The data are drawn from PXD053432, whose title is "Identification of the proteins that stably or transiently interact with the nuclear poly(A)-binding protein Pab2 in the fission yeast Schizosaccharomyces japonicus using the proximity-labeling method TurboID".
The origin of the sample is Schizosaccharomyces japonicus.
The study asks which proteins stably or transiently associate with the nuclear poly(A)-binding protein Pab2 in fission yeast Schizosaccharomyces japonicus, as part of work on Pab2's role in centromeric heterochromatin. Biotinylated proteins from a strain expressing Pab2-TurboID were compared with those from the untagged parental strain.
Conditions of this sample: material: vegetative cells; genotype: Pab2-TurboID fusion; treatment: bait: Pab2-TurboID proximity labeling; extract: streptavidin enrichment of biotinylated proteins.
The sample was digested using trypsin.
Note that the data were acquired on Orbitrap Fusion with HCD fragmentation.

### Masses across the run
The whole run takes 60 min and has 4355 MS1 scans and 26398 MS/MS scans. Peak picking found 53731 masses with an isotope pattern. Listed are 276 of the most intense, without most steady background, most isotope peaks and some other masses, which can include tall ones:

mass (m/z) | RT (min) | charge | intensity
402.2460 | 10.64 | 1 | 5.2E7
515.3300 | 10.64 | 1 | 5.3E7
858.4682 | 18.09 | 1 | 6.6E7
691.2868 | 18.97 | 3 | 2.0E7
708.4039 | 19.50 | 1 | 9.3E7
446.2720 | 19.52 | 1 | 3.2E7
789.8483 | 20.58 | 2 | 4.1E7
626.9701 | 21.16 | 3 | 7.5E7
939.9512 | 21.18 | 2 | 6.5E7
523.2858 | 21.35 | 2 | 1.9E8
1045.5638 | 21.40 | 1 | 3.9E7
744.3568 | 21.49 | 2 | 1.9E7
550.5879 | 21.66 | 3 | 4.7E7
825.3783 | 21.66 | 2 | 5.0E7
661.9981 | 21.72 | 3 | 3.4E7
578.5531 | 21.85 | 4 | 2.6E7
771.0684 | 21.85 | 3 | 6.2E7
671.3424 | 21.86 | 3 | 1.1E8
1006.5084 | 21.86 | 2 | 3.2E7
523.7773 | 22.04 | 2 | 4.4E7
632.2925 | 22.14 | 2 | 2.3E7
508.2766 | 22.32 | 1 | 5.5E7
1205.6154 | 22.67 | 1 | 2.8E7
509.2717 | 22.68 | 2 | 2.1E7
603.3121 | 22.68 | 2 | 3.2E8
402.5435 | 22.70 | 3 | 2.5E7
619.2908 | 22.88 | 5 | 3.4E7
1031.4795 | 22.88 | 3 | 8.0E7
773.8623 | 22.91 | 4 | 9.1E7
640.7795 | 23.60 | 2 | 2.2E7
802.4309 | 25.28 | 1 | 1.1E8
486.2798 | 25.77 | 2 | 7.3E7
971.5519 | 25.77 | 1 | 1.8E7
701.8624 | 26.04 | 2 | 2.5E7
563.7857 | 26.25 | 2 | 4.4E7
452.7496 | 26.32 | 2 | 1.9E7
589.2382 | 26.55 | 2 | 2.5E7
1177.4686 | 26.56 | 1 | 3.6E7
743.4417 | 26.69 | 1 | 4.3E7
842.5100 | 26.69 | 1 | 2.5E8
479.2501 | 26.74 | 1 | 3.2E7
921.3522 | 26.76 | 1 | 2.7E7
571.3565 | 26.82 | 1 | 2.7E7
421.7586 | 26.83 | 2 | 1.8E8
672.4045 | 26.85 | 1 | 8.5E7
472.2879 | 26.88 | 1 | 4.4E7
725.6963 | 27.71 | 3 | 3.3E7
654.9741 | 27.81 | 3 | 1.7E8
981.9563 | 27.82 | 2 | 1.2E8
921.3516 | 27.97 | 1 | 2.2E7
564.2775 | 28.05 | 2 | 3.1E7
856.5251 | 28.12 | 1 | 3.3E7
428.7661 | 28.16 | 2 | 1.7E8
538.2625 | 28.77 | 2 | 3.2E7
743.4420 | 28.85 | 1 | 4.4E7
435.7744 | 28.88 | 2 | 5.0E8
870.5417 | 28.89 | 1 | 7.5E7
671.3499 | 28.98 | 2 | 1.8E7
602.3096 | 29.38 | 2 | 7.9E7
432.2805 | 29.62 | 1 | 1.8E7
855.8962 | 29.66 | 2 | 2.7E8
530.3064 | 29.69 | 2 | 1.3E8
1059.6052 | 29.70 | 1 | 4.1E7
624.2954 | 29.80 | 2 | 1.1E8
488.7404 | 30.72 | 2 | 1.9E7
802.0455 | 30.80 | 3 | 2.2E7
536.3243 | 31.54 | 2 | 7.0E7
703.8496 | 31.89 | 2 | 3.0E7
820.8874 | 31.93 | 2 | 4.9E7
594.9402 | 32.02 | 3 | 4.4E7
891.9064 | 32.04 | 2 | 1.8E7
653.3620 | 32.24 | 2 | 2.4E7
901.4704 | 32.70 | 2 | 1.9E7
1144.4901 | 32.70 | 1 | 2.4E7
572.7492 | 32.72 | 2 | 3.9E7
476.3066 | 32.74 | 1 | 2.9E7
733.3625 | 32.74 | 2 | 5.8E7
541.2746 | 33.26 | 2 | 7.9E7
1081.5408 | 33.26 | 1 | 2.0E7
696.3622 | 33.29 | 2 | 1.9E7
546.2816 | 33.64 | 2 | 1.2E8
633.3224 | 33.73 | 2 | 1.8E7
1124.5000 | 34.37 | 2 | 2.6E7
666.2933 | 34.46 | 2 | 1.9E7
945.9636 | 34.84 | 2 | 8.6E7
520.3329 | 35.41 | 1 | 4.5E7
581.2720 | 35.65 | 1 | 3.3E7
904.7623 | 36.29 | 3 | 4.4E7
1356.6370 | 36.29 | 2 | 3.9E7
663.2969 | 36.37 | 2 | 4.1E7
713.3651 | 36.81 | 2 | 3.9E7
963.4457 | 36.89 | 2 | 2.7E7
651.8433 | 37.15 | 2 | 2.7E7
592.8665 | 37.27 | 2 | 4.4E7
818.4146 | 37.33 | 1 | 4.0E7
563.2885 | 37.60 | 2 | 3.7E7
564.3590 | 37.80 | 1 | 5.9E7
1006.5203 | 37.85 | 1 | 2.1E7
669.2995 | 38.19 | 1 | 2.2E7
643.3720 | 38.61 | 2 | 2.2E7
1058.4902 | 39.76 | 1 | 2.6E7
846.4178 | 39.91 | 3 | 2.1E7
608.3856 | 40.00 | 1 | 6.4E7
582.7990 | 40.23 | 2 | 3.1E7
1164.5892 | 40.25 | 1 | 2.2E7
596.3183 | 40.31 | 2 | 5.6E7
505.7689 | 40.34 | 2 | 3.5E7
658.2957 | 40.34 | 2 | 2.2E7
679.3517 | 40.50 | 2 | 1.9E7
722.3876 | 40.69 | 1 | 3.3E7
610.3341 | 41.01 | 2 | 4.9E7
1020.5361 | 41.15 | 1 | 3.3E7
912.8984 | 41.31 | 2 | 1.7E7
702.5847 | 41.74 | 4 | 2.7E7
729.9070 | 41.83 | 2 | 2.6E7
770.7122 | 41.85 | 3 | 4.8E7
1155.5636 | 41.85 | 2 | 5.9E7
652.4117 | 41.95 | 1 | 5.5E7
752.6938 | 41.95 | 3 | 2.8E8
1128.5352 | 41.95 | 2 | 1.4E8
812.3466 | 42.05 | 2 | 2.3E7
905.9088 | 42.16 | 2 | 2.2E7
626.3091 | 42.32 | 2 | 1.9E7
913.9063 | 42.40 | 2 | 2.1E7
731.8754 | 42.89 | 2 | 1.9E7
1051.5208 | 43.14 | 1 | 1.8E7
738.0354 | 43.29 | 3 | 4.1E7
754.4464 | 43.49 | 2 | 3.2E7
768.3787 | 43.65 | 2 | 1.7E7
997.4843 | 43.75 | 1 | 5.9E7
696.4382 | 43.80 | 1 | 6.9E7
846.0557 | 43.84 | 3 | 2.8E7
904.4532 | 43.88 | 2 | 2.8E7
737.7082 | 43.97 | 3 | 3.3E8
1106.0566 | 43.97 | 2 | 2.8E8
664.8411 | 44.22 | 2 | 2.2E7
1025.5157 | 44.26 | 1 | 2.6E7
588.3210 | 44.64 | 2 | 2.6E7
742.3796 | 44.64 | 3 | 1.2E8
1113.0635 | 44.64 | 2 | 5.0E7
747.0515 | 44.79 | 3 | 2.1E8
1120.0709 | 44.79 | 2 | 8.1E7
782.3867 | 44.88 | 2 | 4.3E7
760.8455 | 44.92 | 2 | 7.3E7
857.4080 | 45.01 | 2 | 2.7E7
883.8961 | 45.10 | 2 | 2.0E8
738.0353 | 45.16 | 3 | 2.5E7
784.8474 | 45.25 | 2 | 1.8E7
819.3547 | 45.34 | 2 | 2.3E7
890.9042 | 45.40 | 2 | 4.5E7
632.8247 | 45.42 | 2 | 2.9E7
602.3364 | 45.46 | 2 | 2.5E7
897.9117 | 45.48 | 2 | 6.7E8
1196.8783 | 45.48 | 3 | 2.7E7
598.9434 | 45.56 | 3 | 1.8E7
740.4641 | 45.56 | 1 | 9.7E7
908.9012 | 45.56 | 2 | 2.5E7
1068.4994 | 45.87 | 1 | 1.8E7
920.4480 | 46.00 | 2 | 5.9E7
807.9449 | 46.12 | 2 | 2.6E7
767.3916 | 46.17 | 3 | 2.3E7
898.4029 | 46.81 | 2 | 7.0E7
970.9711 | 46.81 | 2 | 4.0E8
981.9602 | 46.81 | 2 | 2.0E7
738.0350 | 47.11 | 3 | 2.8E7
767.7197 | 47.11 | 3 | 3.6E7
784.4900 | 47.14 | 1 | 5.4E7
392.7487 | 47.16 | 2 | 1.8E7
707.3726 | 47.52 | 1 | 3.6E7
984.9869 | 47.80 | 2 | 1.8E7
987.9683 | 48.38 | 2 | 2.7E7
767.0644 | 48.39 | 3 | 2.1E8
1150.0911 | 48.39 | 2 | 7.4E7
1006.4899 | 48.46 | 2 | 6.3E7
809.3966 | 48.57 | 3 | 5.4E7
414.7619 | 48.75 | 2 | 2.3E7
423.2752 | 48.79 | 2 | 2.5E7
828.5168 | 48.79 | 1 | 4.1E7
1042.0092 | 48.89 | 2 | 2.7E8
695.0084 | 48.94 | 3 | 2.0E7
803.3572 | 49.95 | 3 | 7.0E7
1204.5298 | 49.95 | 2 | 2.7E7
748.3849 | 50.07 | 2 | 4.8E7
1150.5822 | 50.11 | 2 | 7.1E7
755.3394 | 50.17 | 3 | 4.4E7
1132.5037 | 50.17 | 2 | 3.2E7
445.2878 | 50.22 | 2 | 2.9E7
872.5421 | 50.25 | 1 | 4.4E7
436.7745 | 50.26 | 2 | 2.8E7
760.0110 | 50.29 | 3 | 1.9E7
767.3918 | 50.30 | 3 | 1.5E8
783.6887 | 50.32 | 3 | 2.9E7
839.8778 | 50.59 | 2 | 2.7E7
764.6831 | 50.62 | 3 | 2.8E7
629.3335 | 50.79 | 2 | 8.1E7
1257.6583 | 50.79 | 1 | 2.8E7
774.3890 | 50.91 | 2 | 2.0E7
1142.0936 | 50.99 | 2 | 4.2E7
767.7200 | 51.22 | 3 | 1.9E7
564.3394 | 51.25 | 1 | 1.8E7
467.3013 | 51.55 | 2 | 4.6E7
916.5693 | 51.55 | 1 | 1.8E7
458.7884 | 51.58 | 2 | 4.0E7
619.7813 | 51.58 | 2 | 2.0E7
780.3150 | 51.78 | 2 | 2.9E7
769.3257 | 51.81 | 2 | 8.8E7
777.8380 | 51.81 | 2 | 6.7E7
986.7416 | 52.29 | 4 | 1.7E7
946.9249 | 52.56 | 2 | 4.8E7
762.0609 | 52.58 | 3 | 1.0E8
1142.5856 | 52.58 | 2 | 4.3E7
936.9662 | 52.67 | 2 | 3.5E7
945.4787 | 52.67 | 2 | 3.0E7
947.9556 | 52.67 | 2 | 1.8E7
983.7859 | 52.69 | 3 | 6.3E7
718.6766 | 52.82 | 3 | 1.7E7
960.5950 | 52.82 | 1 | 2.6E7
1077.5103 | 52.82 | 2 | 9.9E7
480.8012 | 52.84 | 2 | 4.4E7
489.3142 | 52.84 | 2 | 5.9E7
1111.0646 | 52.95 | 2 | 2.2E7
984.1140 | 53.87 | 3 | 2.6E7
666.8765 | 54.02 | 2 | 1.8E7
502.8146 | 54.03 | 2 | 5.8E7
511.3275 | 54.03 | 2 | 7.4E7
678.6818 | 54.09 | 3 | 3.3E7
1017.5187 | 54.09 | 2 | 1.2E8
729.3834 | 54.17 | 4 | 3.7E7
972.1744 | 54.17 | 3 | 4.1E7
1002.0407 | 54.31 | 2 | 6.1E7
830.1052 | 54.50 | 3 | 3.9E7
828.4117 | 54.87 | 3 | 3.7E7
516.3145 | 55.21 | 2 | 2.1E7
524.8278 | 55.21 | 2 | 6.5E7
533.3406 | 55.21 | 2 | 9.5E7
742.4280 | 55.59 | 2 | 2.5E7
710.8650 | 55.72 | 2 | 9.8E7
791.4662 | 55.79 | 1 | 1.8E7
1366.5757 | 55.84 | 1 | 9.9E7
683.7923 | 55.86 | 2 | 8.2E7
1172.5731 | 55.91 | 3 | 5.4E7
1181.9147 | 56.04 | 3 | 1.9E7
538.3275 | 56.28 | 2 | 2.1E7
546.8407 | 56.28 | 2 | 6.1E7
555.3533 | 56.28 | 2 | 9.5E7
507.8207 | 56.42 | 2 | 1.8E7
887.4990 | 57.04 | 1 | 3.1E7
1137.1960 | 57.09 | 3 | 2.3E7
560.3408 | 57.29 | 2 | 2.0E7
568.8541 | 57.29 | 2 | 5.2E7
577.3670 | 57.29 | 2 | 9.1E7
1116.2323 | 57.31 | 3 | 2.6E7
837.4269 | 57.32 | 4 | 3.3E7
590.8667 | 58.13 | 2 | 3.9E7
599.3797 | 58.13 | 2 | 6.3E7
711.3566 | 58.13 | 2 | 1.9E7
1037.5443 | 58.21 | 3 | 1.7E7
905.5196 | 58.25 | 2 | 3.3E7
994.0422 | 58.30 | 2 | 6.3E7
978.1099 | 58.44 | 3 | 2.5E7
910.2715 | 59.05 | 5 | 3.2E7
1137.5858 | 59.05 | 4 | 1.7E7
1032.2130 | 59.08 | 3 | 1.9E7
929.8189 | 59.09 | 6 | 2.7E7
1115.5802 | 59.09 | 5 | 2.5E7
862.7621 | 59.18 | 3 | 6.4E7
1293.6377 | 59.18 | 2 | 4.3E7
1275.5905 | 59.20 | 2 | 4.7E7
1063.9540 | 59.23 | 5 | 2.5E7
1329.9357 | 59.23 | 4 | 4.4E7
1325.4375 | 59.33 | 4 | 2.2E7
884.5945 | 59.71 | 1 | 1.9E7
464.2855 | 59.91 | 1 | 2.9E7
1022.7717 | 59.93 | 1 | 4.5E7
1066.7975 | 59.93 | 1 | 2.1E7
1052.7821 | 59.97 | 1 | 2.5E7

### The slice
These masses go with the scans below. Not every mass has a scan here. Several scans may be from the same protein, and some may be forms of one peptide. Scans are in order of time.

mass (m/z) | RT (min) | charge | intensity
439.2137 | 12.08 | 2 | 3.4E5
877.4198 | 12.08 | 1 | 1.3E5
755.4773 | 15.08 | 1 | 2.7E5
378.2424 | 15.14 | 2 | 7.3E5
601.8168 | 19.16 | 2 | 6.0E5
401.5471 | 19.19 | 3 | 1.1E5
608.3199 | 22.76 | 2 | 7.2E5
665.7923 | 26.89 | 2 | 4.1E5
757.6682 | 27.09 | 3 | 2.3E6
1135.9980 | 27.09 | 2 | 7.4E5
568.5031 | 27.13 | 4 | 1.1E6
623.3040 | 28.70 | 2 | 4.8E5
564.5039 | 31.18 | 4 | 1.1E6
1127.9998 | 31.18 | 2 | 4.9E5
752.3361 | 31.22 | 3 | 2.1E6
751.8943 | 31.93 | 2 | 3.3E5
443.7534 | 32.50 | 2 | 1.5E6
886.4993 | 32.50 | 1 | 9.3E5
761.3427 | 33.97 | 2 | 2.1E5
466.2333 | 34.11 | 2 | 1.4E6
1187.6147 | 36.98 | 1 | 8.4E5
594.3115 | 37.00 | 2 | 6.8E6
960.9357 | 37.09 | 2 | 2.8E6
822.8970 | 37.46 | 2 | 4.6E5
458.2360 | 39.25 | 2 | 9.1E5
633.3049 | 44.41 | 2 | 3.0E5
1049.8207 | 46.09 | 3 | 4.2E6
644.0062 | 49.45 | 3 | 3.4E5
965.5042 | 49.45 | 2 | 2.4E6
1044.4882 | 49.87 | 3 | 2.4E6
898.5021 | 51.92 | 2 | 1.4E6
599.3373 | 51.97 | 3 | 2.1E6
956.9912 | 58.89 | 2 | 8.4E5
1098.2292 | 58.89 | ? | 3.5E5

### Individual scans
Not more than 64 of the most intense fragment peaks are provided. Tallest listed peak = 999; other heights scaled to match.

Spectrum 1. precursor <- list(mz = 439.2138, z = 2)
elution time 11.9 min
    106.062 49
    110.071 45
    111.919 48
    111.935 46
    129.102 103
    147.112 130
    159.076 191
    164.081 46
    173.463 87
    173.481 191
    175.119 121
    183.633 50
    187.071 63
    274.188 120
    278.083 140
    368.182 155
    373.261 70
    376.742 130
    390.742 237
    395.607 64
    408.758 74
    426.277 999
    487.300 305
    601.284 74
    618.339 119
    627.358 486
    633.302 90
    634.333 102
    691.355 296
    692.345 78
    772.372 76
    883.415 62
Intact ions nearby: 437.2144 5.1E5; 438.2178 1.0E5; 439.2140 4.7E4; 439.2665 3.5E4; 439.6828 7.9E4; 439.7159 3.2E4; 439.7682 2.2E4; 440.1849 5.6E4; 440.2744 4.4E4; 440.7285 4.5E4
Peak annotations: [(175.119, "y1 +R"), (274.188, "y2 +V"), (487.300, "y4 +NV"), (634.333, "y5 +M[+15.9949]"), (691.355, "y6 +G"), (187.071, "b2 +DA"), (627.358, "y6-CH4SO"), (159.076, "a2")]
Proposed sequence: DAGM[+15.9949]NVVR, probability 99%

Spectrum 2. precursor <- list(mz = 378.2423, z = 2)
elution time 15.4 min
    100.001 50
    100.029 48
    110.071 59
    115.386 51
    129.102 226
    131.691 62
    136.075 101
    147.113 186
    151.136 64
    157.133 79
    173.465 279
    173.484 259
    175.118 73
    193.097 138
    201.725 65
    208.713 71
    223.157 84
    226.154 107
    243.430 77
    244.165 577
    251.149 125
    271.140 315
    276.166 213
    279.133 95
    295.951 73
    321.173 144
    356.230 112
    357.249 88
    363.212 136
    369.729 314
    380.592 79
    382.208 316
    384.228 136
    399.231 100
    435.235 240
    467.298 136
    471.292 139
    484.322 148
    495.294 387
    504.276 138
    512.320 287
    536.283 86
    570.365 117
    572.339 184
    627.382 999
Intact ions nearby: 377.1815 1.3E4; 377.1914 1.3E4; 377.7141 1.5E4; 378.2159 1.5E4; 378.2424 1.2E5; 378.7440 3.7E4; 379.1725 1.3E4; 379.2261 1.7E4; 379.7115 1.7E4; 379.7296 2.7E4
Peak annotations: [(147.113, "y1 +K"), (244.165, "y2 +P"), (357.249, "y3 +L"), (471.292, "y4 +N"), (570.365, "y5 +V"), (627.382, "y6 +G"), (399.231, "b4"), (512.320, "b5 +L"), (129.102, "y1-H2O"), (226.154, "y2-H2O"), (382.208, "b4-NH3"), (495.294, "b5-NH3"), (484.322, "a5"), (369.729, "precursor-NH3++"), (271.140, "internal GVN")]
Proposed sequence: KGVNLPK, probability 99%

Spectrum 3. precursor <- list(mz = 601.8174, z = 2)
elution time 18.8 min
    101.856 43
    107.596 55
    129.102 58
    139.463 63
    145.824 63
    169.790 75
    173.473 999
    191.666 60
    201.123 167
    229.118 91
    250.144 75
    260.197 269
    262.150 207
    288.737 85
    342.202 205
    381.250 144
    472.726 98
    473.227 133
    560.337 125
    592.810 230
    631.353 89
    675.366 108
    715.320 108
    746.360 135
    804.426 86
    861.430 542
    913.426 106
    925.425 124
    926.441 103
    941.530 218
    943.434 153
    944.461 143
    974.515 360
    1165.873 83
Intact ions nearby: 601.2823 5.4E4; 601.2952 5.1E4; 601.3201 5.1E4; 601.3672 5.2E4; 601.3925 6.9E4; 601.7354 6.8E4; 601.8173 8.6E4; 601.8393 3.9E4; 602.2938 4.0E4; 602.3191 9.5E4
Peak annotations: [(260.197, "y2 +IK"), (560.337, "y5 +GKD"), (675.366, "y6 +D"), (861.430, "y8 +GE"), (974.515, "y9 +L"), (229.118, "b2 +EV"), (342.202, "b3 +L"), (943.434, "b9"), (129.102, "y1-H2O"), (925.425, "b9-H2O"), (201.123, "a2"), (592.810, "precursor-H2O++")]
Proposed sequence: EVLGEDGKDIK, probability 99%

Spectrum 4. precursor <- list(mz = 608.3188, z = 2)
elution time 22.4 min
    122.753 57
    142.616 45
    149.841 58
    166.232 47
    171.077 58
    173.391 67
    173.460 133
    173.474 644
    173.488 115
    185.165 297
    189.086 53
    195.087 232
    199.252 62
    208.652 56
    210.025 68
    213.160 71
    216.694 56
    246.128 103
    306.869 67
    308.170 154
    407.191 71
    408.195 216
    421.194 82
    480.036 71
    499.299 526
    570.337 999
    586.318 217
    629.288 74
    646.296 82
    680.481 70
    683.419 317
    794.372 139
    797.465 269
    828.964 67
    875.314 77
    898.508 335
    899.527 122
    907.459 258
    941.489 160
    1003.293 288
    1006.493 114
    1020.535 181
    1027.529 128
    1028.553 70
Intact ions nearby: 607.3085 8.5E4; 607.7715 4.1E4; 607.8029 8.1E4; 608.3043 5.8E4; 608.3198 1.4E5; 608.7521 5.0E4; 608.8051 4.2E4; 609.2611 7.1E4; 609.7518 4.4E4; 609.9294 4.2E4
Peak annotations: [(499.299, "y4"), (570.337, "y5 +A"), (683.419, "y6 +I"), (797.465, "y7 +N"), (898.508, "y8 +T"), (189.086, "b2 +ST"), (646.296, "b6"), (171.077, "b2-H2O"), (629.288, "b6-NH3")]
Proposed sequence: STETNIAPINR, probability 99%

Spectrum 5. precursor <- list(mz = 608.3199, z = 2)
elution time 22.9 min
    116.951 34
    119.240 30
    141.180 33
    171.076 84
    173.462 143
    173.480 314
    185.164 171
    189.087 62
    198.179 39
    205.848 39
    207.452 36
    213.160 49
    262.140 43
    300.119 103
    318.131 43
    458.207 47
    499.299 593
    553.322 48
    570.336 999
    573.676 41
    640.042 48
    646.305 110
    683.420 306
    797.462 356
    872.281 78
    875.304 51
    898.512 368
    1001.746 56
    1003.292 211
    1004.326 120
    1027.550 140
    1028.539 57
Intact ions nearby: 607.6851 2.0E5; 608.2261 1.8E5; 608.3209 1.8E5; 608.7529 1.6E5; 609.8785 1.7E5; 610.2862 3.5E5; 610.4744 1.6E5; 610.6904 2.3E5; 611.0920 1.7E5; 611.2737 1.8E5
The same precursor as scan 4. The peaks in common include scan 4's b2, b6, y4, y5, y6, y7 and y8.
Peak annotations: [(499.299, "y4"), (570.336, "y5 +A"), (683.420, "y6 +I"), (797.462, "y7 +N"), (898.512, "y8 +T"), (1027.550, "y9 +E"), (189.087, "b2 +ST"), (318.131, "b3 +E"), (646.305, "b6 +TNI"), (171.076, "b2-H2O"), (300.119, "b3-H2O")]
Proposed sequence: STETNIAPINR, probability 99%

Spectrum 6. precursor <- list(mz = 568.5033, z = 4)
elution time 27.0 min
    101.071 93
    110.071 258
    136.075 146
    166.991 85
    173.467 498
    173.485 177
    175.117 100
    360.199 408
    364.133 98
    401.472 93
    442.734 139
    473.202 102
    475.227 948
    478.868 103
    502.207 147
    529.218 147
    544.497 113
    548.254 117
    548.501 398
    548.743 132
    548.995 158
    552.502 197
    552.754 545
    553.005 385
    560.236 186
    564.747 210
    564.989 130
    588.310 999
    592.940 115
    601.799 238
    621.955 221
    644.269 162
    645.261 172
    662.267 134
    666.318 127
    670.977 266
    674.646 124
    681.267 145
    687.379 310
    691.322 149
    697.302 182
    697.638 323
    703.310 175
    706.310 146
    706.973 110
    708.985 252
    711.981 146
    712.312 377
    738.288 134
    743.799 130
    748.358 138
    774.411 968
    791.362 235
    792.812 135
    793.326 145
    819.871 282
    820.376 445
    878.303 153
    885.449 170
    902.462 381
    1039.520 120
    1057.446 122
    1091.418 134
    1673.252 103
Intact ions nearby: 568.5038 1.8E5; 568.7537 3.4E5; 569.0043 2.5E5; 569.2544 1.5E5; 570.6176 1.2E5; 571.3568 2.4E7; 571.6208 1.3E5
Peak annotations: [(175.117, "y1 +R"), (360.199, "y3 +NA"), (475.227, "y4 +D"), (588.310, "y5 +I"), (687.379, "y6 +V"), (774.411, "y7 +S"), (902.462, "y8 +Q"), (1039.520, "y9 +H"), (601.799, "y10++ +Y"), (666.318, "y11++ +E"), (791.362, "y13++ +SY"), (819.871, "y14++ +G"), (792.812, "b13++"), (885.449, "y8-NH3"), (442.734, "y8-H2O++"), (552.502, "precursor-CH4SO++++"), (101.071, "immonium Q"), (110.071, "immonium H"), (136.075, "immonium Y"), (820.376, "y14++ isotope")]
Proposed sequence: M[+15.9949]NFSHGSYEYHQSVIDNAR, probability 99%

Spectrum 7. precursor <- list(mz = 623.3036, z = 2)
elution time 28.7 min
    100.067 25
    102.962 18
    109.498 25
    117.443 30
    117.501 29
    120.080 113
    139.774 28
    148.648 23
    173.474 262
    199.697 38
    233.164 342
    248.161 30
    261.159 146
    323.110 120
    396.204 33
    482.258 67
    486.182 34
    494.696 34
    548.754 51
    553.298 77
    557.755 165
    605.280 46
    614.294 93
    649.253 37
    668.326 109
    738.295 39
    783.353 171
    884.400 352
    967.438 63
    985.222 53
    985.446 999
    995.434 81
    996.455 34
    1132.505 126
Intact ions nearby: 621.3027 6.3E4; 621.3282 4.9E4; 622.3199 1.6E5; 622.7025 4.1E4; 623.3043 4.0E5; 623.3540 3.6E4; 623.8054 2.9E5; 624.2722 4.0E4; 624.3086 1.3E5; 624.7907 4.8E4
Peak annotations: [(248.161, "y2 +TK"), (482.258, "y4 +YA"), (553.298, "y5 +A"), (668.326, "y6 +D"), (783.353, "y7 +D"), (884.400, "y8 +T"), (985.446, "y9 +T"), (261.159, "b2 +IF"), (967.438, "y9-H2O"), (557.755, "y10-H2O++"), (233.164, "a2"), (614.294, "precursor-H2O++"), (120.080, "immonium F")]
Proposed sequence: IFTTDDAYATK, probability 99%

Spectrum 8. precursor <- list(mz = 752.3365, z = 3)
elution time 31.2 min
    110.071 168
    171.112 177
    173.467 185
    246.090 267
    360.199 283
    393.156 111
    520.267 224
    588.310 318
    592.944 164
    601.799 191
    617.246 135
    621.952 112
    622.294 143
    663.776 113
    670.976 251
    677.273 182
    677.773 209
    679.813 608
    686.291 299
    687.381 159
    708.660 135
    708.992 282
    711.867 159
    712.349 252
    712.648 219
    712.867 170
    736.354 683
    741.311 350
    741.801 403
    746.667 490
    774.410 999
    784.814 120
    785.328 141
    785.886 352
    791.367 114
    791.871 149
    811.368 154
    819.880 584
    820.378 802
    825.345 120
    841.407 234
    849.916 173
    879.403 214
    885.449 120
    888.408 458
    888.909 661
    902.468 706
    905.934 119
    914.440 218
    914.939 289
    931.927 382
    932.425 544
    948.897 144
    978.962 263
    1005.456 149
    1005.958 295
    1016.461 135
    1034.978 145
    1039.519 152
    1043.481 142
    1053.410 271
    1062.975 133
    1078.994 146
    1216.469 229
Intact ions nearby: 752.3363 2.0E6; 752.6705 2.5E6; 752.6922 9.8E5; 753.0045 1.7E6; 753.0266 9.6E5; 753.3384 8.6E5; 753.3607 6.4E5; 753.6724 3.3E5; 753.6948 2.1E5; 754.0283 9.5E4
Relative to scan 6, this peptide measures about 16.00 Da lighter. Recurring here: that scan's y5, y6, y7, y8, y9, y10++, y13++ and y14++. Moved by the same mass, divided by the ion's charge: that scan's b13++ to 784.814.
Peak annotations: [(360.199, "y3 +NAR"), (588.310, "y5 +ID"), (687.381, "y6 +V"), (774.410, "y7 +S"), (902.468, "y8 +Q"), (1039.519, "y9 +H"), (520.267, "y9++"), (601.799, "y10++ +Y"), (791.367, "y13++ +SYE"), (819.880, "y14++ +G"), (888.408, "y15++ +H"), (931.927, "y16++ +S"), (1005.456, "y17++ +F"), (708.660, "y18+++ +N"), (246.090, "b2 +MN"), (393.156, "b3 +F"), (617.246, "b5 +SH"), (1053.410, "b9"), (1216.469, "b10 +Y"), (677.273, "b11++ +H"), (784.814, "b13++ +QS"), (885.449, "y8-NH3"), (811.368, "y14-NH3++"), (879.403, "y15-H2O++"), (825.345, "b14-H2O++"), (746.667, "precursor-NH3+++"), (110.071, "immonium H"), (677.773, "b11++ isotope"), (708.992, "y18+++ isotope"), (791.871, "y13++ isotope"), (820.378, "y14++ isotope"), (888.909, "y15++ isotope"), (932.425, "y16++ isotope"), (1005.958, "y17++ isotope")]
Proposed sequence: MNFSHGSYEYHQSVIDNAR, probability 99%

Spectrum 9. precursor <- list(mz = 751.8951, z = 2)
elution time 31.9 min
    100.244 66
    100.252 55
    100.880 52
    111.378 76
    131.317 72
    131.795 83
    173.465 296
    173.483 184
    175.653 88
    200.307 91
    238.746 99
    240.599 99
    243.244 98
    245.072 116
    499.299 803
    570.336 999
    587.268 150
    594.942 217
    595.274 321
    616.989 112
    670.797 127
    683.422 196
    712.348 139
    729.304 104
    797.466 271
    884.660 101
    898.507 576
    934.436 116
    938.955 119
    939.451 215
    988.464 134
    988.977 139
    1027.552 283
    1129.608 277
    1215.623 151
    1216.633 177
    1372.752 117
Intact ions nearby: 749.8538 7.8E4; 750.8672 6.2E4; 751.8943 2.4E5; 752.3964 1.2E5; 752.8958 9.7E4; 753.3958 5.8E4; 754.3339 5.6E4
Relative to scan 5, the neutral mass is about 287.15 Da heavier. Shared peaks include that scan's y4, y5, y6, y7, y8 and y9.
Peak annotations: [(499.299, "y4"), (570.336, "y5 +A"), (683.422, "y6 +I"), (797.466, "y7 +N"), (898.507, "y8 +T"), (1027.552, "y9 +E"), (1215.623, "y11 +ST"), (587.268, "b6-H2O"), (1216.633, "y11 isotope")]
Proposed sequence: SSLSTETNIAPINR, probability 99%

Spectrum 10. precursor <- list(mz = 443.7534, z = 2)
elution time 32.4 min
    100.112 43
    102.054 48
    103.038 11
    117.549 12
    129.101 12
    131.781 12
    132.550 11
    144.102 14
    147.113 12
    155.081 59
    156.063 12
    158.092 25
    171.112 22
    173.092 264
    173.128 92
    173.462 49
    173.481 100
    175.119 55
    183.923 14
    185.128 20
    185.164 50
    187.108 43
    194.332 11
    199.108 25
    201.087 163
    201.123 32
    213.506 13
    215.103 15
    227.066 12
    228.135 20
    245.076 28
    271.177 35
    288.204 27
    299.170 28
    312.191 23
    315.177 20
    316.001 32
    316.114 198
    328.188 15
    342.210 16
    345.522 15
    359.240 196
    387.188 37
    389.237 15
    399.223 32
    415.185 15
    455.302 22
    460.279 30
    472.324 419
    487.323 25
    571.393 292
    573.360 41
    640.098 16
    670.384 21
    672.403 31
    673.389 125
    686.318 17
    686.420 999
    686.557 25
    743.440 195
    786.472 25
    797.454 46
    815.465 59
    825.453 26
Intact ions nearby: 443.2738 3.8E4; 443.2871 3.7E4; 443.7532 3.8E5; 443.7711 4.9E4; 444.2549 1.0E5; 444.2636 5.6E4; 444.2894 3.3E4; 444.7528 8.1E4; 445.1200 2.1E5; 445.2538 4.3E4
Peak annotations: [(175.119, "y1 +R"), (288.204, "y2 +I"), (359.240, "y3 +A"), (472.324, "y4 +L"), (571.393, "y5 +V"), (686.420, "y6 +D"), (815.465, "y7 +E"), (201.087, "b2 +AE"), (316.114, "b3 +D"), (415.185, "b4 +V"), (158.092, "y1-NH3"), (271.177, "y2-NH3"), (342.210, "y3-NH3"), (455.302, "y4-NH3"), (797.454, "y7-H2O"), (173.092, "a2"), (387.188, "a4"), (185.128, "internal LA"), (187.108, "internal DV-CO"), (215.103, "internal DV"), (227.066, "internal ED-H2O"), (245.076, "internal ED"), (328.188, "internal DVL"), (399.223, "internal DVLA"), (102.054, "immonium E")]
Proposed sequence: AEDVLAIR, probability 99%

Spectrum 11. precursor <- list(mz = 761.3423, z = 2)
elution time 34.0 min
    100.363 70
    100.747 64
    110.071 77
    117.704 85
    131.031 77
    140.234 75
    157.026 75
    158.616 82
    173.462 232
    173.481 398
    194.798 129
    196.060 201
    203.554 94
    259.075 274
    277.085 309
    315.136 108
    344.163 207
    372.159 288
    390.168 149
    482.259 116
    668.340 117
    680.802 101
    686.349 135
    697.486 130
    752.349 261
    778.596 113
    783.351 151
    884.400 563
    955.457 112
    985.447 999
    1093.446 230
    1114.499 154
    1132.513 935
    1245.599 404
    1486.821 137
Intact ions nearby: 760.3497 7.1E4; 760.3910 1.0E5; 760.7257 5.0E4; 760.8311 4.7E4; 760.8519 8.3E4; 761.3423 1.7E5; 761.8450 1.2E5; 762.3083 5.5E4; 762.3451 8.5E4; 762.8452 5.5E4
Against scan 7, this peptide measures about 276.08 Da heavier. Shared peaks include scan 7's y4, y7, y8 and y9.
Peak annotations: [(482.259, "y4"), (783.351, "y7 +DDA"), (884.400, "y8 +T"), (985.447, "y9 +T"), (1132.513, "y10 +F"), (1245.599, "y11 +I"), (277.085, "b2 +EM[+15.9949]"), (390.168, "b3 +I"), (1114.499, "y10-H2O"), (259.075, "b2-H2O"), (372.159, "b3-H2O")]
Proposed sequence: EM[+15.9949]IFTTDDAYATK, probability 99%

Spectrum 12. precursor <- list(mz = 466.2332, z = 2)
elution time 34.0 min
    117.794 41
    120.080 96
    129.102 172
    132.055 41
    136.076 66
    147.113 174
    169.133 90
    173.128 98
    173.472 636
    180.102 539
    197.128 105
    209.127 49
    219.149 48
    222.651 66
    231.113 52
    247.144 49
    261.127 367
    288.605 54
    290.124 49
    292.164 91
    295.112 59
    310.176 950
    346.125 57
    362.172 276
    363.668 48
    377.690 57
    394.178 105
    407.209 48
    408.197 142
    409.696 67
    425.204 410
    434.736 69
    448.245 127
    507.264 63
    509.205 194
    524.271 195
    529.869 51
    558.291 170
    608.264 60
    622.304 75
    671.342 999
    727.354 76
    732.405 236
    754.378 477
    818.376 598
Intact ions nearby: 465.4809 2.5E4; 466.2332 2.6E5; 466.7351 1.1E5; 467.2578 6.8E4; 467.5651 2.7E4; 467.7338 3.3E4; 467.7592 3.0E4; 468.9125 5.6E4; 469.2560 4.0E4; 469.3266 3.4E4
Peak annotations: [(147.113, "y1 +K"), (310.176, "y2 +Y"), (425.204, "y3 +D"), (524.271, "y4 +V"), (671.342, "y5 +F"), (818.376, "y6 +M[+15.9949]"), (409.696, "y6++"), (261.127, "b2 +IM[+15.9949]"), (408.197, "b3 +F"), (507.264, "b4 +V"), (129.102, "y1-H2O"), (292.164, "y2-H2O"), (754.378, "y6-CH4SO"), (377.690, "y6-CH4SO++"), (197.128, "b2-CH4SO"), (558.291, "b5-CH4SO"), (219.149, "internal FV-CO"), (247.144, "internal FV"), (295.112, "internal M[+15.9949]F"), (362.172, "internal FVD"), (394.178, "internal M[+15.9949]FV"), (509.205, "internal M[+15.9949]FVD"), (120.080, "immonium F"), (136.076, "immonium Y")]
Proposed sequence: IM[+15.9949]FVDYK, probability 99%

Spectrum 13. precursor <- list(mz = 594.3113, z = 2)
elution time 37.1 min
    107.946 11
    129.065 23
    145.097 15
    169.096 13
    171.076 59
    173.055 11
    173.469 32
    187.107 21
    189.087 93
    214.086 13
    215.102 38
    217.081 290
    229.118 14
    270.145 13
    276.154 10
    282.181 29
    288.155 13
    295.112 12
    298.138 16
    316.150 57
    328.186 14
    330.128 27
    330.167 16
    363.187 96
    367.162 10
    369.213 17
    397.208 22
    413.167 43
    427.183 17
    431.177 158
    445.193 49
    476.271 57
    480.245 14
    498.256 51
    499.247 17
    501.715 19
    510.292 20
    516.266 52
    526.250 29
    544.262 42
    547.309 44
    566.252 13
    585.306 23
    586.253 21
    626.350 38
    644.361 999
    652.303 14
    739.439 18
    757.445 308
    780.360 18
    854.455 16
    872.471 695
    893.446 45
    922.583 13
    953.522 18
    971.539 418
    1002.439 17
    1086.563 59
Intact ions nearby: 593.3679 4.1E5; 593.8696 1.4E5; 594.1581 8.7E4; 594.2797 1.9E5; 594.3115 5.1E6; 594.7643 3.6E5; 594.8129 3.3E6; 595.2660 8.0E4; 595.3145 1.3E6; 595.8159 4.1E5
Peak annotations: [(276.154, "y2 +EK"), (363.187, "y3 +S"), (476.271, "y4 +L"), (547.309, "y5 +A"), (644.361, "y6 +P"), (757.445, "y7 +L"), (872.471, "y8 +D"), (971.539, "y9 +V"), (1086.563, "y10 +D"), (217.081, "b2 +TD"), (316.150, "b3 +V"), (431.177, "b4 +D"), (544.262, "b5 +L"), (626.350, "y6-H2O"), (739.439, "y7-H2O"), (854.455, "y8-H2O"), (953.522, "y9-H2O"), (298.138, "b3-H2O"), (413.167, "b4-H2O"), (526.250, "b5-H2O"), (189.087, "a2"), (288.155, "a3"), (516.266, "a5"), (585.306, "precursor-H2O++"), (169.096, "internal PA"), (187.107, "internal DV-CO"), (215.102, "internal DV"), (229.118, "internal DL"), (282.181, "internal LPA"), (328.186, "internal VDL"), (330.128, "internal DVD"), (330.167, "internal LSE"), (369.213, "internal PALS"), (397.208, "internal DLPA"), (498.256, "internal PALSE")]
Proposed sequence: TDVDLPALSEK, probability 99%

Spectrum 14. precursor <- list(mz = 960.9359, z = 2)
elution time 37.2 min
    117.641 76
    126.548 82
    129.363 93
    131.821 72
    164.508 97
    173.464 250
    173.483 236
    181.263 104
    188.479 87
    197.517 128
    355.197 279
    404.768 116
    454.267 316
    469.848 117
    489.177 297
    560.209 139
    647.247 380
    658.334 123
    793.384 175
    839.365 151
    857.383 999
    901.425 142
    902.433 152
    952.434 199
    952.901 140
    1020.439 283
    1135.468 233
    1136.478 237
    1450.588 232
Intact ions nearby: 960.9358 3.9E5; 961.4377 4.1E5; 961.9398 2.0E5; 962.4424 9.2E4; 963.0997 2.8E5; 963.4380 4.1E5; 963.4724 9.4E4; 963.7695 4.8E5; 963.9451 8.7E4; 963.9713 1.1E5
Peak annotations: [(489.177, "y4"), (560.209, "y5 +A"), (647.247, "y6 +S"), (857.383, "y8 +PI"), (1020.439, "y9 +Y"), (1135.468, "y10 +D"), (658.334, "b7"), (901.425, "b9 +QD"), (793.384, "y8-CH4SO"), (839.365, "y8-H2O"), (355.197, "b4-H2O"), (454.267, "b5-H2O"), (952.434, "precursor-NH3++"), (902.433, "b9 isotope"), (1136.478, "y10 isotope")]
Proposed sequence: TGLTVGEQDYPISAGHEM[+15.9949], probability 90%

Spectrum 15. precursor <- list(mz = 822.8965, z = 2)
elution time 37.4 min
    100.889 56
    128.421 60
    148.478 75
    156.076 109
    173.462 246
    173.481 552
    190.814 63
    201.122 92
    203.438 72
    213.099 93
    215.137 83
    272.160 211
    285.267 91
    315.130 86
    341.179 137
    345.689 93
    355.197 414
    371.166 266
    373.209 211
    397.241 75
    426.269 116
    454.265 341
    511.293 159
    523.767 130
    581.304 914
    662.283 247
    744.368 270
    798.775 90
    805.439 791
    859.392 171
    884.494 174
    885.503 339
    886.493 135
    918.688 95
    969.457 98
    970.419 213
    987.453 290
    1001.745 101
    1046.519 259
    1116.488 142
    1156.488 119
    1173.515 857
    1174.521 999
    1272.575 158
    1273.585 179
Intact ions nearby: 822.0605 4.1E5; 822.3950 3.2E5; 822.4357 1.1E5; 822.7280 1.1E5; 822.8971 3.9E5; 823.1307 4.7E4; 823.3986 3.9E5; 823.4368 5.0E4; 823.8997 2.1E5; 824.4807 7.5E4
Against scan 14, the neutral mass is about 276.08 Da lighter. Shifted by that mass: scan 14's y4 to 213.099 (y2 here), y6 to 371.166 (y4 here), y8 to 581.304 (y6 here), y9 to 744.368 (y7 here), y10 to 859.392 (y8 here).
Peak annotations: [(156.076, "y1 +H"), (213.099, "y2 +G"), (371.166, "y4 +SA"), (581.304, "y6 +PI"), (744.368, "y7 +Y"), (859.392, "y8 +D"), (987.453, "y9 +Q"), (1116.488, "y10 +E"), (1173.515, "y11 +G"), (1272.575, "y12 +V"), (272.160, "b3 +TGL"), (373.209, "b4 +T"), (970.419, "y9-NH3"), (1156.488, "y11-NH3"), (355.197, "b4-H2O"), (454.265, "b5-H2O"), (201.122, "internal TV"), (215.137, "internal LT"), (315.130, "internal GEQ"), (1174.521, "y11 isotope"), (1273.585, "y12 isotope")]
Proposed sequence: TGLTVGEQDYPISAGH, probability 99%

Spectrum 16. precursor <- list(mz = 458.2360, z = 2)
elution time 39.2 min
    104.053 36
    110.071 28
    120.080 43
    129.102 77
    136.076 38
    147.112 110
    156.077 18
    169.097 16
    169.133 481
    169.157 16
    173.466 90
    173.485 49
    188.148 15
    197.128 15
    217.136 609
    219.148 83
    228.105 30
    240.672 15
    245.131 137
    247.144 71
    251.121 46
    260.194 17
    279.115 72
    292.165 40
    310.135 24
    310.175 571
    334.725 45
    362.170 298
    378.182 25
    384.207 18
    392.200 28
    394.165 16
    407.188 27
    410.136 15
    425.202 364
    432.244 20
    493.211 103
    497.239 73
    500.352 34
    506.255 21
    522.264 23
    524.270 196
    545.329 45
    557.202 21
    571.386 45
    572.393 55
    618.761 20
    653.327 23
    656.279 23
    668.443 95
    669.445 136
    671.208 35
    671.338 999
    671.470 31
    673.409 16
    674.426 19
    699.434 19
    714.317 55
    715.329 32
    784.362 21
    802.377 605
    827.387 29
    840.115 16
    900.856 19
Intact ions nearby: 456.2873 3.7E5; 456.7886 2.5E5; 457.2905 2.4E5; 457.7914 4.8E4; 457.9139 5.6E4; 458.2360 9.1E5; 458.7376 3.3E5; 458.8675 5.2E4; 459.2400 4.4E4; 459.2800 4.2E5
Against scan 12, the neutral mass is about 15.99 Da lighter. Shared peaks include that scan's y1, y2, y3, y4 and y5. Shifted by that mass: scan 12's b2 to 245.131, b3 to 392.200, y6 to 802.377.
Peak annotations: [(147.112, "y1 +K"), (310.175, "y2 +Y"), (425.202, "y3 +D"), (524.270, "y4 +V"), (671.338, "y5 +F"), (802.377, "y6 +M"), (245.131, "b2 +IM"), (392.200, "b3 +F"), (129.102, "y1-H2O"), (292.165, "y2-H2O"), (407.188, "y3-H2O"), (506.255, "y4-H2O"), (653.327, "y5-H2O"), (784.362, "y6-H2O"), (217.136, "a2"), (219.148, "internal FV-CO"), (247.144, "internal FV"), (251.121, "internal MF-CO"), (279.115, "internal MF"), (362.170, "internal FVD"), (378.182, "internal MFV"), (493.211, "internal MFVD"), (104.053, "immonium M"), (120.080, "immonium F"), (136.076, "immonium Y")]
Proposed sequence: IMFVDYK, probability 99%

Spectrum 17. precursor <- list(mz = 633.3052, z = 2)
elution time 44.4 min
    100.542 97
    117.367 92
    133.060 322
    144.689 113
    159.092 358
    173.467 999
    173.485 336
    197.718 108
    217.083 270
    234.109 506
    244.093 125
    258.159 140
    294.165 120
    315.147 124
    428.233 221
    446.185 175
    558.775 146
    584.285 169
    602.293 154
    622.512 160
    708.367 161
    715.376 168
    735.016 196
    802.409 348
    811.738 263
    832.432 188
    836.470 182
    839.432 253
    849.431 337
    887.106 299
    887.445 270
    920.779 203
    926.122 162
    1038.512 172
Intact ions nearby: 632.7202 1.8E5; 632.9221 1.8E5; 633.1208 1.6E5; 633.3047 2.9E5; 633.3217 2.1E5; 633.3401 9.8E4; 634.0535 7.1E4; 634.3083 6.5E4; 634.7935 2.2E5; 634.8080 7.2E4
Peak annotations: [(133.060, "y1 +N"), (234.109, "y2 +T"), (315.147, "b2 +QW"), (428.233, "b3 +L"), (602.293, "b5 +SS"), (715.376, "b6 +L"), (802.409, "b7 +S"), (217.083, "y2-NH3"), (446.185, "y4-H2O"), (584.285, "b5-H2O"), (159.092, "immonium W")]
Proposed sequence: QWLSSLSTETN, probability 99%

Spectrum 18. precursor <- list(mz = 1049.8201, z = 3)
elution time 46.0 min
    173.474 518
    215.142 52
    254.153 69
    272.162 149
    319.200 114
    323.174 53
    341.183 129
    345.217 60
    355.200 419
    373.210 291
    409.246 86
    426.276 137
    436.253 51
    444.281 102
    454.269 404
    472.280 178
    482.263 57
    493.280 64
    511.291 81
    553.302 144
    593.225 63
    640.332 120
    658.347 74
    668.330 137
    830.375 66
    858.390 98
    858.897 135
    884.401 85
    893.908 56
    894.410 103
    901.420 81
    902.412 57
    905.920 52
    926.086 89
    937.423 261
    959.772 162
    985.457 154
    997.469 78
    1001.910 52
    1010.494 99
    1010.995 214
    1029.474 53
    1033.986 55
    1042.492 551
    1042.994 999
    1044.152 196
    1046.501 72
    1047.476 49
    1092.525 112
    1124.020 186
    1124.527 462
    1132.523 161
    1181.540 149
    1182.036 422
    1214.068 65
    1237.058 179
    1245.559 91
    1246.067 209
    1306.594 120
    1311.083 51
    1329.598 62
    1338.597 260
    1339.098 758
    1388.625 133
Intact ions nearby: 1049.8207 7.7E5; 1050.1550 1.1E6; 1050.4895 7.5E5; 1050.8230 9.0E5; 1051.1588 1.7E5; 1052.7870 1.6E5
Compared with scan 11, the neutral mass is about 1625.77 Da heavier. The peaks in common include scan 11's y4, y8, y9 and y10.
Peak annotations: [(319.200, "y3 +ATK"), (482.263, "y4 +Y"), (553.302, "y5 +A"), (668.330, "y6 +D"), (884.401, "y8 +TD"), (985.457, "y9 +T"), (1132.523, "y10 +F"), (858.390, "y15++"), (893.908, "y16++ +A"), (937.423, "y17++ +S"), (1042.492, "y19++ +PI"), (1124.020, "y20++ +Y"), (1181.540, "y21++ +D"), (1245.559, "y22++ +Q"), (1338.597, "y24++ +GE"), (272.162, "b3 +TGL"), (373.210, "b4 +T"), (472.280, "b5 +V"), (658.347, "b7 +GE"), (1010.494, "y19-CH4SO++"), (1033.986, "y19-NH3++"), (1237.058, "y22-NH3++"), (1306.594, "y24-CH4SO++"), (1329.598, "y24-H2O++"), (254.153, "b3-H2O"), (355.200, "b4-H2O"), (454.269, "b5-H2O"), (511.291, "b6-H2O"), (640.332, "b7-H2O"), (1047.476, "b10-NH3"), (345.217, "a4"), (444.281, "a5"), (1044.152, "precursor-NH3+++"), (215.142, "internal LT"), (858.897, "y15++ isotope"), (894.410, "y16++ isotope"), (1010.995, "y19-CH4SO++ isotope"), (1042.994, "y19++ isotope"), (1124.527, "y20++ isotope"), (1246.067, "y22++ isotope"), (1339.098, "y24++ isotope")]
Proposed sequence: TGLTVGEQDYPISAGHEM[+15.9949]IFTTDDAYATK, probability 99%

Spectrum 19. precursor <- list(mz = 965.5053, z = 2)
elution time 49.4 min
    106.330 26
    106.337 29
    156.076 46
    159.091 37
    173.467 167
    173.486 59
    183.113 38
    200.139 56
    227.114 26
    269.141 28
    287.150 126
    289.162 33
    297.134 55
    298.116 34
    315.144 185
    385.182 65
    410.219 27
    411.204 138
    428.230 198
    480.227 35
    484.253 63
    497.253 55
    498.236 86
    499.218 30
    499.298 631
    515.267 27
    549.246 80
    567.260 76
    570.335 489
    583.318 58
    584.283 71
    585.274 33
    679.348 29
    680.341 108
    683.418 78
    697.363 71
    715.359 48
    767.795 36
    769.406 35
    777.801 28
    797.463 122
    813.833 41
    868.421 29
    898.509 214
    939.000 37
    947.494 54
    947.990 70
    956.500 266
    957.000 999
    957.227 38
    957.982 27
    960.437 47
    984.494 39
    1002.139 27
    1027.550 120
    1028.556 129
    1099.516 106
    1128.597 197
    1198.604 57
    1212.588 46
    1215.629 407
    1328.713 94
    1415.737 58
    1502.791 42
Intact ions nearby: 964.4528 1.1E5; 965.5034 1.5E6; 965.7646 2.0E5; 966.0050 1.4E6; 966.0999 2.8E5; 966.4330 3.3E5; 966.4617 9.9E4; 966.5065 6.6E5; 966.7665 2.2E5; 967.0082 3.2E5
Against scan 9, this peptide measures about 427.22 Da heavier. Recurring here: scan 9's y4, y5, y6, y7, y8, y9 and y11.
Peak annotations: [(289.162, "y2 +NR"), (499.298, "y4 +PI"), (570.335, "y5 +A"), (683.418, "y6 +I"), (797.463, "y7 +N"), (898.509, "y8 +T"), (1027.550, "y9 +E"), (1128.597, "y10 +T"), (1215.629, "y11 +S"), (1328.713, "y12 +L"), (1415.737, "y13 +S"), (1502.791, "y14 +S"), (315.144, "b2 +QW"), (428.230, "b3 +L"), (515.267, "b4 +S"), (1198.604, "y11-NH3"), (297.134, "b2-H2O"), (298.116, "b2-NH3"), (410.219, "b3-H2O"), (411.204, "b3-NH3"), (497.253, "b4-H2O"), (498.236, "b4-NH3"), (584.283, "b5-H2O"), (697.363, "b6-H2O"), (287.150, "a2"), (956.500, "precursor-H2O++"), (957.000, "precursor-NH3++"), (159.091, "immonium W"), (1028.556, "y9 isotope")]
Proposed sequence: QWLSSLSTETNIAPINR, probability 99%

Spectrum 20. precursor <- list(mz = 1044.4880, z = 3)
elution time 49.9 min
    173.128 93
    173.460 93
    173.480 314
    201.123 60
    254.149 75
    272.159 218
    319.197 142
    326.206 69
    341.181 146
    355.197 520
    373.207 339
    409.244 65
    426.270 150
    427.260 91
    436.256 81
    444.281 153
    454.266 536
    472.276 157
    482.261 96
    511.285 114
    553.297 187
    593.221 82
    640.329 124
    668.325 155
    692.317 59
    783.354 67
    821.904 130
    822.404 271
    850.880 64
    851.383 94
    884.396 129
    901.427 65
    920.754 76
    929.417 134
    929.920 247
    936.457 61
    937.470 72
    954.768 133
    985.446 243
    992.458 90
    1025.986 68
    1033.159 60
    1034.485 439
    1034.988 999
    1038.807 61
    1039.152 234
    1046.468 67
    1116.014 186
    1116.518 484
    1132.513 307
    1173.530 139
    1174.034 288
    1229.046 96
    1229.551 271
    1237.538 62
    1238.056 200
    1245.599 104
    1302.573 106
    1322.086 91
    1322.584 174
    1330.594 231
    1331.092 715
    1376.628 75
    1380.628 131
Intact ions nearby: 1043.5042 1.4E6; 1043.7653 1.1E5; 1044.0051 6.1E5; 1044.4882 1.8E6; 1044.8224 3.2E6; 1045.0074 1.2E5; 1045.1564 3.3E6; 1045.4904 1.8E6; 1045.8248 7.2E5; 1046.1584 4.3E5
Compared with scan 18, this peptide measures about 16.00 Da lighter. Shared peaks include that scan's b5, y3, y4, y5, y6, y8, y9 and y10. Moved by the same mass, divided by the ion's charge: scan 18's y17++ to 929.417, y19++ to 1034.485, y20++ to 1116.014, y21++ to 1173.530, y24++ to 1330.594.
Peak annotations: [(319.197, "y3 +ATK"), (482.261, "y4 +Y"), (553.297, "y5 +A"), (668.325, "y6 +D"), (783.354, "y7 +D"), (884.396, "y8 +T"), (985.446, "y9 +T"), (1132.513, "y10 +F"), (1245.599, "y11 +I"), (1376.628, "y12 +M"), (929.417, "y17++"), (1034.485, "y19++ +PI"), (1116.014, "y20++ +Y"), (1173.530, "y21++ +D"), (1330.594, "y24++ +GEQ"), (272.159, "b3 +TGL"), (373.207, "b4 +T"), (472.276, "b5 +V"), (901.427, "b9"), (1229.046, "y22-NH3++"), (1322.086, "y24-NH3++"), (254.149, "b3-H2O"), (355.197, "b4-H2O"), (454.266, "b5-H2O"), (511.285, "b6-H2O"), (640.329, "b7-H2O"), (1046.468, "b10-H2O"), (444.281, "a5"), (1038.807, "precursor-NH3+++"), (173.128, "internal TV-CO"), (201.123, "internal TV"), (929.920, "y17++ isotope"), (1034.988, "y19++ isotope"), (1116.518, "y20++ isotope"), (1174.034, "y21++ isotope"), (1229.551, "y22-NH3++ isotope"), (1322.584, "y24-NH3++ isotope"), (1331.092, "y24++ isotope")]
Proposed sequence: TGLTVGEQDYPISAGHEMIFTTDDAYATK, probability 99%

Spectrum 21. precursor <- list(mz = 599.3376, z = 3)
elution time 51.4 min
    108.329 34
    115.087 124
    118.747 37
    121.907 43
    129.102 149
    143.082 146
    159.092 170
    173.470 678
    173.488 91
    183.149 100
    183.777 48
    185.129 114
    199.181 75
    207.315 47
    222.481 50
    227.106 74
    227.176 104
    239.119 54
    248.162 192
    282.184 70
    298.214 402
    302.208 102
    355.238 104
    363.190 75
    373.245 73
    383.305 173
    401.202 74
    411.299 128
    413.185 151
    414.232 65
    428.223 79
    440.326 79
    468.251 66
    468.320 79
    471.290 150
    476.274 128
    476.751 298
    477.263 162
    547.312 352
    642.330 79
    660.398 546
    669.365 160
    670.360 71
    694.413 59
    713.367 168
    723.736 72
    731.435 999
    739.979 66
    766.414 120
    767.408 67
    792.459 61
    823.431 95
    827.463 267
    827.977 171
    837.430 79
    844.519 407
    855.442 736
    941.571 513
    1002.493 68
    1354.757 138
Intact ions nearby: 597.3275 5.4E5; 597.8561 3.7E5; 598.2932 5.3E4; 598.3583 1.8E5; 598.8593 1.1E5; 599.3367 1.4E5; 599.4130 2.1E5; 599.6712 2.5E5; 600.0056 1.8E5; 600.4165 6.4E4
Peak annotations: [(248.162, "y2 +TK"), (363.190, "y3 +D"), (476.274, "y4 +L"), (547.312, "y5 +A"), (660.398, "y6 +I"), (731.435, "y7 +A"), (844.519, "y8 +L"), (941.571, "y9 +P"), (471.290, "y9++"), (827.463, "y15++"), (143.082, "b2 +AA"), (669.365, "b7"), (855.442, "b8 +W"), (428.223, "b8++"), (476.751, "b9++ +P"), (129.102, "y1-H2O"), (837.430, "b8-H2O"), (766.414, "b15-NH3++"), (115.087, "a2"), (185.129, "internal LA"), (227.106, "internal PE"), (282.184, "internal PLA"), (298.214, "internal LAI"), (413.185, "internal PEW"), (159.092, "immonium W")]
Proposed sequence: AAATKPEWPLAIALDTK, probability 99%

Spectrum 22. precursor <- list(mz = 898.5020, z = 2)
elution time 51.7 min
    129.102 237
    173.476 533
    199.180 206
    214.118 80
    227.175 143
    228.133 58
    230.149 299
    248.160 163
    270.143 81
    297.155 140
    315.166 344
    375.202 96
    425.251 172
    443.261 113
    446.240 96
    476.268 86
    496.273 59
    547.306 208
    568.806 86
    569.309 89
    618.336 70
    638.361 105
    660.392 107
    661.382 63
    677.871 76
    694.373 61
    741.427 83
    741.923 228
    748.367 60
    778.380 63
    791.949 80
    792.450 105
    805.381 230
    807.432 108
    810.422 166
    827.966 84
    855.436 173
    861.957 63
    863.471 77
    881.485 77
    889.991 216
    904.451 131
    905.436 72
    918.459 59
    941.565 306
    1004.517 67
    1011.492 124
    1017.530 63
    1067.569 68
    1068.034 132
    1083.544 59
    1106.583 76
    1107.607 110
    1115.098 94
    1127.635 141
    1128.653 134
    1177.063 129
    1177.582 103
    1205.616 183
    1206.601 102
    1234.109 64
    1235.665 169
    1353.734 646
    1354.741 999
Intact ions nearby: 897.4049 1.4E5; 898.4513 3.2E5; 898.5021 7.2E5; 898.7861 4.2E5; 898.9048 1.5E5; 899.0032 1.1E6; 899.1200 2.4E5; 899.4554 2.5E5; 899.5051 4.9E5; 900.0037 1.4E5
Same neutral mass as scan 21, in a different charge state and at about the same time. Recurring here: that scan's b8, y2, y4, y5, y6 and y9.
Peak annotations: [(248.160, "y2 +TK"), (476.268, "y4 +LD"), (547.306, "y5 +A"), (660.392, "y6 +I"), (941.565, "y9 +PLA"), (1127.635, "y10 +W"), (1353.734, "y12 +PE"), (741.427, "y13++ +K"), (791.949, "y14++ +T"), (214.118, "b3 +AAA"), (315.166, "b4 +T"), (443.261, "b5 +K"), (855.436, "b8 +PEW"), (568.806, "b11++ +PLA"), (129.102, "y1-H2O"), (230.149, "y2-H2O"), (297.155, "b4-H2O"), (425.251, "b5-H2O"), (889.991, "precursor-NH3++"), (569.309, "b11++ isotope"), (792.450, "y14++ isotope"), (1354.741, "y12 isotope")]
Proposed sequence: AAATKPEWPLAIALDTK, probability 99%
Probably co-isolated: NLFALLGEDTPSEAPAAETKPTPAPR (3+, m/z 898.47): b2 228.133, b3 375.202, b4 446.240, y6 638.361, y12 1235.665

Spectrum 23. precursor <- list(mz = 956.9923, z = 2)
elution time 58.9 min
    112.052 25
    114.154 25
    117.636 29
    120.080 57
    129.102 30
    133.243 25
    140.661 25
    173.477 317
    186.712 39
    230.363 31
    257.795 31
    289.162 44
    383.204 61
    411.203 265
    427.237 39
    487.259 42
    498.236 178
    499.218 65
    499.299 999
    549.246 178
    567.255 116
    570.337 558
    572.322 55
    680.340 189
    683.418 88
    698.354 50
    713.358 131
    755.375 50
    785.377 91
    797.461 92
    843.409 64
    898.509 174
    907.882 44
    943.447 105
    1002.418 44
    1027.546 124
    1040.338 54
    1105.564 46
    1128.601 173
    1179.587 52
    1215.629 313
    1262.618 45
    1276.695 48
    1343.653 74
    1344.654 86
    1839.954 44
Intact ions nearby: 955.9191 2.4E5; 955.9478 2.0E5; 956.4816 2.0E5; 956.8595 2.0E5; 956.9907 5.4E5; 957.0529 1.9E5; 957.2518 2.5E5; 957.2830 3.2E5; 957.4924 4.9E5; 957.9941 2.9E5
Compared with scan 19, the neutral mass is about 17.03 Da lighter. Shared peaks include scan 19's y4, y5, y6, y7, y8, y9, y10 and y11. Moved by the same mass: scan 19's b3 to 411.203, b4 to 498.236.
Peak annotations: [(289.162, "y2 +NR"), (499.299, "y4 +PI"), (570.337, "y5 +A"), (683.418, "y6 +I"), (797.461, "y7 +N"), (898.509, "y8 +T"), (1027.546, "y9 +E"), (1128.601, "y10 +T"), (1215.629, "y11 +S"), (411.203, "b3 +[-17.0265]-QWL"), (498.236, "b4 +S"), (698.354, "b6 +SL"), (785.377, "b7 +S"), (1343.653, "b12"), (567.255, "b5-H2O"), (680.340, "b6-H2O"), (383.204, "a3"), (1344.654, "b12 isotope")]
Proposed sequence: [-17.0265]-QWLSSLSTETNIAPINR, probability 99%

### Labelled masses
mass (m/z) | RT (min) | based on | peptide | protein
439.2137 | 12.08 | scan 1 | DAGM[+15.9949]NVVR | pyk1
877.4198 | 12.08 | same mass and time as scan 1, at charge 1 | DAGM[+15.9949]NVVR | pyk1
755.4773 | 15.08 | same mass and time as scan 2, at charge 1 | KGVNLPK | pyk1
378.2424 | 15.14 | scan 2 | KGVNLPK | pyk1
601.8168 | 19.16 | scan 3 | EVLGEDGKDIK | pyk1
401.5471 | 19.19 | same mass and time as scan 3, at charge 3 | EVLGEDGKDIK | pyk1
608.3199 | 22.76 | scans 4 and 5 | STETNIAPINR | pyk1
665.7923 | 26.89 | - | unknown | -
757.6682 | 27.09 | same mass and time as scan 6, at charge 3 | M[+15.9949]NFSHGSYEYHQSVIDNAR | pyk1
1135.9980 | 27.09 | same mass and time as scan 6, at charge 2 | M[+15.9949]NFSHGSYEYHQSVIDNAR | pyk1
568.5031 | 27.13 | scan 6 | M[+15.9949]NFSHGSYEYHQSVIDNAR | pyk1
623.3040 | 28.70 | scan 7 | IFTTDDAYATK | pyk1
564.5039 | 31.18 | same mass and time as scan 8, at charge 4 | MNFSHGSYEYHQSVIDNAR | pyk1
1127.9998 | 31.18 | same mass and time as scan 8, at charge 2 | MNFSHGSYEYHQSVIDNAR | pyk1
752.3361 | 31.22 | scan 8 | MNFSHGSYEYHQSVIDNAR | pyk1
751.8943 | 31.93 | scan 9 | SSLSTETNIAPINR | pyk1
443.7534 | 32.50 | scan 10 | AEDVLAIR | pyk1
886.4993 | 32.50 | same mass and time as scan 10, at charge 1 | AEDVLAIR | pyk1
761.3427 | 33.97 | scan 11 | EM[+15.9949]IFTTDDAYATK | pyk1
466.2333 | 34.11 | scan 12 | IM[+15.9949]FVDYK | pyk1
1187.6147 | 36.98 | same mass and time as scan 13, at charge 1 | TDVDLPALSEK | pyk1
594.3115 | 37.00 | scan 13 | TDVDLPALSEK | pyk1
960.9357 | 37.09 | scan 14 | TGLTVGEQDYPISAGHEM[+15.9949] | pyk1
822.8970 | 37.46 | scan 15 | TGLTVGEQDYPISAGH | pyk1
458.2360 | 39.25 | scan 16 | IMFVDYK | pyk1
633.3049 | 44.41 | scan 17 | QWLSSLSTETN | pyk1
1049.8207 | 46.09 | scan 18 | TGLTVGEQDYPISAGHEM[+15.9949]IFTTDDAYATK | pyk1
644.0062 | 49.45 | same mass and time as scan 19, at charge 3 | QWLSSLSTETNIAPINR | pyk1
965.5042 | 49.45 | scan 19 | QWLSSLSTETNIAPINR | pyk1
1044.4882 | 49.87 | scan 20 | TGLTVGEQDYPISAGHEMIFTTDDAYATK | pyk1
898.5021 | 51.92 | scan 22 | AAATKPEWPLAIALDTK | pyk1
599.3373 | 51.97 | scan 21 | AAATKPEWPLAIALDTK | pyk1
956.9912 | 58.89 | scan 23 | [-17.0265]-QWLSSLSTETNIAPINR | pyk1
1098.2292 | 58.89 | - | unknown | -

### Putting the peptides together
- Scans 1, 2, 3, 4, 5, 6, 7, 8, 9, 10, 11, 12, 13, 14, 15, 16, 17, 18, 19, 20, 21, 22 and 23: 17 peptides of Pyruvate kinase (pyk1, B6K173). These scans cover residues 10-26, 49-75, 77-93, 99-127, 132-138, 184-201 and 225-243 of its 511 residues.